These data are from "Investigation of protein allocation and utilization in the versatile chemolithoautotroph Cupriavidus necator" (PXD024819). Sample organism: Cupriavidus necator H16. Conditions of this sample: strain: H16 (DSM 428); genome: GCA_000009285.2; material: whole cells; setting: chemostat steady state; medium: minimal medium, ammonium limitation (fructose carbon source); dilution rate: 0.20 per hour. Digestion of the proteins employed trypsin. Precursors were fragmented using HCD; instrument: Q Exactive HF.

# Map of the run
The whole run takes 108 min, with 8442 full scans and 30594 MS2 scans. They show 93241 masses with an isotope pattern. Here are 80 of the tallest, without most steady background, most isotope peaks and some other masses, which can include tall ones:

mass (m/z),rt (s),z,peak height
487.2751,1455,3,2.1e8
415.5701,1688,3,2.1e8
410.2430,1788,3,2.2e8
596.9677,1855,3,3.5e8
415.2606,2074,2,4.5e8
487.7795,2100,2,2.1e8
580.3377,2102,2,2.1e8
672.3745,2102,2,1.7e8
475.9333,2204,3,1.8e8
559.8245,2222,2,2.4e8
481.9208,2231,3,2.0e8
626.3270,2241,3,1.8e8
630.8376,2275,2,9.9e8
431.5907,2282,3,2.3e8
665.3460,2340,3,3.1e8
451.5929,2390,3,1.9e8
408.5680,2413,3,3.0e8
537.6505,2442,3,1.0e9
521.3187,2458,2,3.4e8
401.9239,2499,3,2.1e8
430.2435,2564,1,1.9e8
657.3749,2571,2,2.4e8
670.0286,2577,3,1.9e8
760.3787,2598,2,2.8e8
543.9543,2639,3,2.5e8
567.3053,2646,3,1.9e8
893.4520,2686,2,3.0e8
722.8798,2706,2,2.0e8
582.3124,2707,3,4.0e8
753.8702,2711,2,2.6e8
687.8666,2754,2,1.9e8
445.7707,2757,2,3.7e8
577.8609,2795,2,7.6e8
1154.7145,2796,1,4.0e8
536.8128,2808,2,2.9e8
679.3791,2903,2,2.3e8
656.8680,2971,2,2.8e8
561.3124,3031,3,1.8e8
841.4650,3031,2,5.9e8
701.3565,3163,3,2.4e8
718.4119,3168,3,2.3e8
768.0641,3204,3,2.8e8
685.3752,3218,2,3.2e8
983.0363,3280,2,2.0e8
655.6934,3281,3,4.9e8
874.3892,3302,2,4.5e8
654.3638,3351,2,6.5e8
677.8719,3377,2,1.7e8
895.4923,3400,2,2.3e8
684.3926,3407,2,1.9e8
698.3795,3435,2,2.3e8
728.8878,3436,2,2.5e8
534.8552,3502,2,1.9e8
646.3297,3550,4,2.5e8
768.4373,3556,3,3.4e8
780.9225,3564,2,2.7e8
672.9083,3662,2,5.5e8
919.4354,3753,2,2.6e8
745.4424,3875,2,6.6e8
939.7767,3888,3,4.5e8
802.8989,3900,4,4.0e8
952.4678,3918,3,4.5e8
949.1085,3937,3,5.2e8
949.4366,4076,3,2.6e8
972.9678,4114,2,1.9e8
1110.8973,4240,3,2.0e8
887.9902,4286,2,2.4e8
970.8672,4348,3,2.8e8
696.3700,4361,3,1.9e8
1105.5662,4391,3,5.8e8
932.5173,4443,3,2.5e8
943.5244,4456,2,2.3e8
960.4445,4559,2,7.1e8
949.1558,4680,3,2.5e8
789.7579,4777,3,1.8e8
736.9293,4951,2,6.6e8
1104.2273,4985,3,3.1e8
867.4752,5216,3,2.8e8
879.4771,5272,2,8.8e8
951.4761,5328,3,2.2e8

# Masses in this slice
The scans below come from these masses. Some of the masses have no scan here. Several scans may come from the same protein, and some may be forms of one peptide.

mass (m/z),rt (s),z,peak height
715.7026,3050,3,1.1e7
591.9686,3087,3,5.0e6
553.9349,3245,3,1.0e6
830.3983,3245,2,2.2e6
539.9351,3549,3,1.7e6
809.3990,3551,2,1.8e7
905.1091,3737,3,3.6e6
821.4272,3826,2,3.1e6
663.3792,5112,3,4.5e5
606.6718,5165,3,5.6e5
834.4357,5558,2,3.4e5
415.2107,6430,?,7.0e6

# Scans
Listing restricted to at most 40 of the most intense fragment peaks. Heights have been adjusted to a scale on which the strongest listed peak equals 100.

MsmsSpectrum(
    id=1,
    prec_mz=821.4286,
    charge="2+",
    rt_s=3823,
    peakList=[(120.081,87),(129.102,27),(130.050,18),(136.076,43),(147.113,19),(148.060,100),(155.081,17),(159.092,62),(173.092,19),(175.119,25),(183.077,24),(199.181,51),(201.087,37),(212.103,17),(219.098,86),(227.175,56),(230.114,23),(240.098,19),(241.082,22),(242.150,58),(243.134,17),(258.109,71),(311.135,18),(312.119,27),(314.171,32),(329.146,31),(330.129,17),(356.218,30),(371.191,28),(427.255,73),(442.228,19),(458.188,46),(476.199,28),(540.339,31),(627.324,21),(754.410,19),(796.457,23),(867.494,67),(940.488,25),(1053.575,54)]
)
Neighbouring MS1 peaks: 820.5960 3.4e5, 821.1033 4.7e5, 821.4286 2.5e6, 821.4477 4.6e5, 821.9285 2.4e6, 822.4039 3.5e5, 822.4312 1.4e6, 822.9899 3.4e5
Best hit: ILEAIQQAWIQEAE
Reliability: confident
Next best: none
From: Fe-S assembly protein IscX (H16_A1165, Q0KCG5)
Ion assignments:
148.060  y1
219.098  y2
476.199  y4
227.175  b2
356.218  b3
427.255  b4
540.339  b5
796.457  b7
867.494  b8
1053.575  b9
130.050  y1-H2O
201.087  y2-H2O
330.129  y3-H2O
458.188  y4-H2O
199.181  a2
230.114  internal QE-CO
240.098  internal QE-H2O
242.150  internal IQ
243.134  internal LE
258.109  internal QE
311.135  internal QEA-H2O
314.171  internal LEA
329.146  internal QEA
371.191  internal IQE
442.228  internal EAIQ
159.092  immonium W

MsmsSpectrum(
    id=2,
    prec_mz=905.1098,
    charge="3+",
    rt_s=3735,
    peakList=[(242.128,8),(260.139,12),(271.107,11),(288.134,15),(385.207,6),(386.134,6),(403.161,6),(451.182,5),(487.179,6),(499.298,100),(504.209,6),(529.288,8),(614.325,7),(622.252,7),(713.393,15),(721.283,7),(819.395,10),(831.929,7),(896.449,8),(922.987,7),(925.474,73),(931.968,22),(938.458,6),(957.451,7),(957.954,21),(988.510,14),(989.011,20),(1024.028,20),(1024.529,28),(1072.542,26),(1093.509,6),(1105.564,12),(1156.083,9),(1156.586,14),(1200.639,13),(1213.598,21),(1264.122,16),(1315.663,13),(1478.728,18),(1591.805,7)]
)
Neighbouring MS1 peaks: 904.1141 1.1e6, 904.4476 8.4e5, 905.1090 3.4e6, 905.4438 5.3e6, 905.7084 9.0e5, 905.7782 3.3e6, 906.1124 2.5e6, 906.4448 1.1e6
Best hit: WTDTYAIAEALYDKFPDVDPAGVR
Reliability: confident
Next best: none
From: Fe-S assembly protein IscX (H16_A1165, Q0KCG5)
Ion assignments:
499.298  y5
614.325  y6
713.393  y7
925.474  y9
1072.542  y10
1200.639  y11
1315.663  y12
1478.728  y13
1591.805  y14
831.929  y15++
896.449  y16++
931.968  y17++
988.510  y18++
1024.028  y19++
1105.564  y20++
1156.083  y21++
1213.598  y22++
1264.122  y23++
288.134  b2
403.161  b3
504.209  b4
260.139  a2
385.207  internal AIAE
451.182  internal DTYA
989.011  y18++ 13C
1024.529  y19++ 13C
1156.586  y21++ 13C

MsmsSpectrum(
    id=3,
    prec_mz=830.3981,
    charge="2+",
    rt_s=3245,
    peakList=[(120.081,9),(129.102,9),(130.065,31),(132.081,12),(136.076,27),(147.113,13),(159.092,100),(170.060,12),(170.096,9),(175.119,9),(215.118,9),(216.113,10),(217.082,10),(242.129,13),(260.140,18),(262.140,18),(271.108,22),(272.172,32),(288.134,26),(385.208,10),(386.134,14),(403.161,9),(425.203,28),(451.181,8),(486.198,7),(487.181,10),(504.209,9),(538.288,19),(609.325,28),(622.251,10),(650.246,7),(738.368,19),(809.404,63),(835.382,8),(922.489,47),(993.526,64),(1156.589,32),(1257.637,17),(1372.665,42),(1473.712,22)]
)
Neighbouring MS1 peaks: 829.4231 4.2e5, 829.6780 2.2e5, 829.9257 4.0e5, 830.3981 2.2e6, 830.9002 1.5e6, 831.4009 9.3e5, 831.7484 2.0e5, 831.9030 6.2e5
Relative to scan 2, the neutral mass is about 1053.53 Da lighter. Shared peaks include scan 2's b2, b3 and b4. Moved by the same mass: that scan's y11 to 147.113 (y1 here), y12 to 262.140 (y2 here), y13 to 425.203 (y3 here), y14 to 538.288 (y4 here).
Best hit: WTDTYAIAEALYDK
Reliability: confident
Next best: none
From: Fe-S assembly protein IscX (H16_A1165, Q0KCG5)
Ion assignments:
147.113  y1
262.140  y2
425.203  y3
538.288  y4
609.325  y5
738.368  y6
809.404  y7
922.489  y8
993.526  y9
1156.589  y10
1257.637  y11
1372.665  y12
1473.712  y13
288.134  b2
403.161  b3
504.209  b4
129.102  y1-H2O
486.198  b4-H2O
260.140  a2
217.082  internal TD
385.208  internal AIAE
451.181  internal DTYA
136.076  immonium Y
159.092  immonium W

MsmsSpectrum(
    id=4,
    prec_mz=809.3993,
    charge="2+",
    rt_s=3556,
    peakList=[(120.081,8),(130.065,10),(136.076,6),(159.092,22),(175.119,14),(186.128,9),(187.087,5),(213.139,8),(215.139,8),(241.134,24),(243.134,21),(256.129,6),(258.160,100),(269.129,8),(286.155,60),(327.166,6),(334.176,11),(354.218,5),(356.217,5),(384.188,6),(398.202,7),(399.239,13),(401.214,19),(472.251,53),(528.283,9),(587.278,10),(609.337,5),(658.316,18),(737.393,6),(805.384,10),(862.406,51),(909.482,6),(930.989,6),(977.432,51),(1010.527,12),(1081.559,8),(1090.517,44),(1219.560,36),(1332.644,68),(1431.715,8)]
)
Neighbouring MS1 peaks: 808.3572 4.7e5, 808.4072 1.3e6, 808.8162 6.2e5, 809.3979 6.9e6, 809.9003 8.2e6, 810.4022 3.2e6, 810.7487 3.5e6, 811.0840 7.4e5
Best hit: WVLELDGFADAPER
Reliability: confident
Next best: none
From: Fe-S assembly protein IscX (H16_A1165, Q0KCG5)
Ion assignments:
175.119  y1
401.214  y3
472.251  y4
587.278  y5
658.316  y6
805.384  y7
862.406  y8
977.432  y9
1090.517  y10
1219.560  y11
1332.644  y12
1431.715  y13
286.155  b2
399.239  b3
528.283  b4
384.188  y3-NH3
258.160  a2
215.139  internal LE-CO
243.134  internal LE
356.217  internal LEL
120.081  immonium F
159.092  immonium W

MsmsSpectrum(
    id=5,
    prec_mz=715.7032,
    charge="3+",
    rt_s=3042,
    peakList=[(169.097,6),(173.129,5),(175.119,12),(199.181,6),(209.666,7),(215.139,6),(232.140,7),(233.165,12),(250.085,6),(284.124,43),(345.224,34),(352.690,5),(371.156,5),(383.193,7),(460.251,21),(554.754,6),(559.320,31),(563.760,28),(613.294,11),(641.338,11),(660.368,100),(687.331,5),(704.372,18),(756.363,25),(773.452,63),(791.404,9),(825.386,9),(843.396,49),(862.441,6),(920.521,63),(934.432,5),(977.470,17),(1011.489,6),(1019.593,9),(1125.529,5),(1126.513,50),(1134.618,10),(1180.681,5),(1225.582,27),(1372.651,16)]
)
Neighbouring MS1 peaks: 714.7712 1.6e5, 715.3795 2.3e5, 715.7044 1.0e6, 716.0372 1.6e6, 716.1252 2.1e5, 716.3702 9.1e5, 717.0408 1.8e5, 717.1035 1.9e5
Best hit: not identified

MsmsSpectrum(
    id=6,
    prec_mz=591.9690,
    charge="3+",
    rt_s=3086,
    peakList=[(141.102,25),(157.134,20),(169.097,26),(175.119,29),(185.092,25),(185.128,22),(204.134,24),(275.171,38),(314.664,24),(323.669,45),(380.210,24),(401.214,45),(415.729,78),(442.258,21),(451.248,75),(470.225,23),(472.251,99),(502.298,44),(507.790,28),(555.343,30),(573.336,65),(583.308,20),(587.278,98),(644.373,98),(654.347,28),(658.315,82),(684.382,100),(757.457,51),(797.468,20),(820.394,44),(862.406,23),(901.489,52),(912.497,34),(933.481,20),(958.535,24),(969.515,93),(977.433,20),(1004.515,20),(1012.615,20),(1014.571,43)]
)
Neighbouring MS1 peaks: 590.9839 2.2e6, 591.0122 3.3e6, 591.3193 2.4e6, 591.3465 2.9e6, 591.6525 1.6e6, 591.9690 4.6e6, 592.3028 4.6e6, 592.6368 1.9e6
Relative to scan 4, the neutral mass is about 156.10 Da heavier. The peaks in common include scan 4's y1, y3, y4, y5, y6, y8 and y9. Shifted by that mass: scan 4's b2 to 442.258 (b3 here), b3 to 555.343 (b4 here), b4 to 684.382 (b5 here).
Best hit: RWVLELDGFADAPER
Reliability: confident
Next best: none
From: Fe-S assembly protein IscX (H16_A1165, Q0KCG5)
Ion assignments:
175.119  y1
401.214  y3
472.251  y4
587.278  y5
658.315  y6
862.406  y8
977.433  y9
442.258  b3
555.343  b4
684.382  b5
797.468  b6
912.497  b7
969.515  b8
141.102  internal AP-CO
169.097  internal AP

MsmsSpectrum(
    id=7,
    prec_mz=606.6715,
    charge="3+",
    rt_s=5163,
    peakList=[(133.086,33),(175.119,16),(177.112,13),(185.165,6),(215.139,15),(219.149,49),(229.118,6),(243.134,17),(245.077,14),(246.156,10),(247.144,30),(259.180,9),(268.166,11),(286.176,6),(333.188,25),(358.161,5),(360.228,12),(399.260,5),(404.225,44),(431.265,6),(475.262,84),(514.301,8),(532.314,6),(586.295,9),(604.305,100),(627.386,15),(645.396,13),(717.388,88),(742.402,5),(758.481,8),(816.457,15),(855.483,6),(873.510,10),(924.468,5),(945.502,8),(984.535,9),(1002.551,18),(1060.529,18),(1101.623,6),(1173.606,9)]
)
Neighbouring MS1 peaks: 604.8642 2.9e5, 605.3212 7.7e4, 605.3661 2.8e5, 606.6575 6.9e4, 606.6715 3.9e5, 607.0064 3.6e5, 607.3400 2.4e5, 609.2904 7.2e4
Best hit: FVLATLLDEVLEAASAR
Reliability: confident
Next best: none
From: DNA repair exonuclease, SbcC (sbcC, Q0K4S7)
Ion assignments:
175.119  y1
246.156  y2
333.188  y3
404.225  y4
475.262  y5
604.305  y6
717.388  y7
816.457  y8
945.502  y9
1060.529  y10
1173.606  y11
247.144  b2
360.228  b3
431.265  b4
532.314  b5
645.396  b6
758.481  b7
873.510  b8
1002.551  b9
1101.623  b10
586.295  y6-H2O
514.301  b5-H2O
627.386  b6-H2O
984.535  b9-H2O
219.149  a2
215.139  internal TL
229.118  internal LD
243.134  internal LE
245.077  internal DE
268.166  internal LAT-H2O
286.176  internal LAT
358.161  internal LDE
399.260  internal LATL

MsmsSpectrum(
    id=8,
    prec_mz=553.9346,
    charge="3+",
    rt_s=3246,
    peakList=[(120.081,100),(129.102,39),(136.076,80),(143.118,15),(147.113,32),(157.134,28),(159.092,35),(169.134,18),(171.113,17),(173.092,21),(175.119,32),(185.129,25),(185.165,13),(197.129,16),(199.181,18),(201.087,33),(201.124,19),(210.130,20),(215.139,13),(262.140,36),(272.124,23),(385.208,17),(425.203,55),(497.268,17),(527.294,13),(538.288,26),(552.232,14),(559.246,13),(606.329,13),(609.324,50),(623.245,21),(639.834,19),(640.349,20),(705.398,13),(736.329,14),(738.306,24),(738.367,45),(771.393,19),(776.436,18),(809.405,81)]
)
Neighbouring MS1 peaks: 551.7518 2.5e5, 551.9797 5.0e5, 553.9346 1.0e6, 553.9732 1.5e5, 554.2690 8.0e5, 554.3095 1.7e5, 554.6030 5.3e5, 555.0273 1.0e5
The same neutral mass as scan 3, at another charge and at about the same time. Recurring here: scan 3's y1, y2, y3, y4, y5, y6 and y7.
Best hit: WTDTYAIAEALYDK
Reliability: confident
Next best: none
From: Fe-S assembly protein IscX (H16_A1165, Q0KCG5)
Ion assignments:
147.113  y1
262.140  y2
425.203  y3
538.288  y4
609.324  y5
738.367  y6
809.405  y7
497.268  y9++
738.306  b6
129.102  y1-H2O
157.134  internal AI-CO
173.092  internal AE-CO
185.129  internal AI
201.087  internal AE
272.124  internal AEA
385.208  internal AIAE
136.076  immonium Y
159.092  immonium W

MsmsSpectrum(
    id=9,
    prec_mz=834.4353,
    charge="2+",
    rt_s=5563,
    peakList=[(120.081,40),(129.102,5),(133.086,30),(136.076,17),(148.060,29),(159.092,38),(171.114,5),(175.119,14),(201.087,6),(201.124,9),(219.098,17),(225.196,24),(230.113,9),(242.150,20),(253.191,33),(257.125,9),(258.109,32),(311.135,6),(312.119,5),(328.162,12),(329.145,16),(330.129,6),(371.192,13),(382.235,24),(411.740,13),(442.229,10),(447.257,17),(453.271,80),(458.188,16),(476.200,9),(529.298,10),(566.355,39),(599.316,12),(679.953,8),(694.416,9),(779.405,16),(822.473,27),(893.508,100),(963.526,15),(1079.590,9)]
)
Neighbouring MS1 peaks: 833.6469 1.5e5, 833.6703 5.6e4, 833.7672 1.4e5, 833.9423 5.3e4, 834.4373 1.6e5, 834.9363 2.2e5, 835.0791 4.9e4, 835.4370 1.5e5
Against scan 1, the neutral mass is about 26.01 Da heavier. Shared peaks include scan 1's y1, y2 and y4. Shifted by that mass: that scan's b2 to 253.191, b3 to 382.235, b4 to 453.271, b5 to 566.355, b7 to 822.473.
Best hit: (+26)-ILEAIQQAWIQEAE
Reliability: fairly confident
Next best: none
From: Fe-S assembly protein IscX (H16_A1165, Q0KCG5)
Ion assignments:
148.060  y1
219.098  y2
476.200  y4
253.191  b2
382.235  b3
453.271  b4
566.355  b5
694.416  b6
822.473  b7
893.508  b8
1079.590  b9
201.087  y2-H2O
330.129  y3-H2O
458.188  y4-H2O
225.196  a2
230.113  internal QE-CO
242.150  internal IQ
257.125  internal QQ
258.109  internal QE
311.135  internal QEA-H2O
328.162  internal QQA
329.145  internal QEA
371.192  internal IQE
442.229  internal EAIQ
159.092  immonium W

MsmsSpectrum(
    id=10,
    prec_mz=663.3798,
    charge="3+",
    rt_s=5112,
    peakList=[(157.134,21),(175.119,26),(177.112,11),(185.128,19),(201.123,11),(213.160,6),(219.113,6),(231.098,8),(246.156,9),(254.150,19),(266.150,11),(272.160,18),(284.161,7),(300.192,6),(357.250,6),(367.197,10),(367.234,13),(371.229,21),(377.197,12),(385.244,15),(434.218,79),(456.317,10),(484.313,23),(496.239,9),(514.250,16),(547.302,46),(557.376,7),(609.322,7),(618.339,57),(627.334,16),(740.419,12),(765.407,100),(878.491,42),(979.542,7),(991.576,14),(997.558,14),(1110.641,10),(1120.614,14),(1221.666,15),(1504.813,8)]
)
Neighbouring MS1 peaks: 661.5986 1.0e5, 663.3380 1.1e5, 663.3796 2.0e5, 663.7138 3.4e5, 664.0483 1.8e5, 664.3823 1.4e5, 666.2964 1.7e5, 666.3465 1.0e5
Best hit: IASLVPSVTELLFALGMAR
Reliability: confident
Next best: none
From: Cobalamin-binding protein (H16_A0163, Q0KFA6)
Ion assignments:
175.119  y1
246.156  y2
377.197  y3
434.218  y4
547.302  y5
618.339  y6
765.407  y7
878.491  y8
991.576  y9
1120.614  y10
1221.666  y11
1504.813  y14
185.128  b2
272.160  b3
385.244  b4
484.313  b5
997.558  b10
1110.641  b11
254.150  b3-H2O
367.234  b4-H2O
979.542  b10-H2O
157.134  a2
357.250  a4
456.317  a5
201.123  internal SL
213.160  internal LV
219.113  internal FA
231.098  internal TE
266.150  internal VPS-H2O
284.161  internal VPS
300.192  internal SLV
371.229  internal ASLV
514.250  internal PSVTE
627.334  internal PSVTEL

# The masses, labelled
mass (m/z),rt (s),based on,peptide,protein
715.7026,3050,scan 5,no label,-
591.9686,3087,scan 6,RWVLELDGFADAPER,Fe-S assembly protein IscX (Q0KCG5)
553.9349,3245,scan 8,WTDTYAIAEALYDK,Fe-S assembly protein IscX (Q0KCG5)
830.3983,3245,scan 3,WTDTYAIAEALYDK,Fe-S assembly protein IscX (Q0KCG5)
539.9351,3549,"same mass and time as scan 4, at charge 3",WVLELDGFADAPER,Fe-S assembly protein IscX (Q0KCG5)
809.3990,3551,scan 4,WVLELDGFADAPER,Fe-S assembly protein IscX (Q0KCG5)
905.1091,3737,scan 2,WTDTYAIAEALYDKFPDVDPAGVR,Fe-S assembly protein IscX (Q0KCG5)
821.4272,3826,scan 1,ILEAIQQAWIQEAE,Fe-S assembly protein IscX (Q0KCG5)
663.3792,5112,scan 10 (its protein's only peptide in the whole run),IASLVPSVTELLFALGMAR,Cobalamin-binding protein (Q0KFA6) (rests on one peptide)
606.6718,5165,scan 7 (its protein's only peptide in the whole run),FVLATLLDEVLEAASAR,sbcC (rests on one peptide)
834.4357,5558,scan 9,(+26)-ILEAIQQAWIQEAE,Fe-S assembly protein IscX (Q0KCG5)
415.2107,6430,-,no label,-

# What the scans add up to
- Scans 1, 2, 3, 4, 6, 8 and 9: 5 peptides of Fe-S assembly protein IscX (H16_A1165, Q0KCG5). These scans cover residues 3-26, 32-46 and 51-64 of its 64 residues.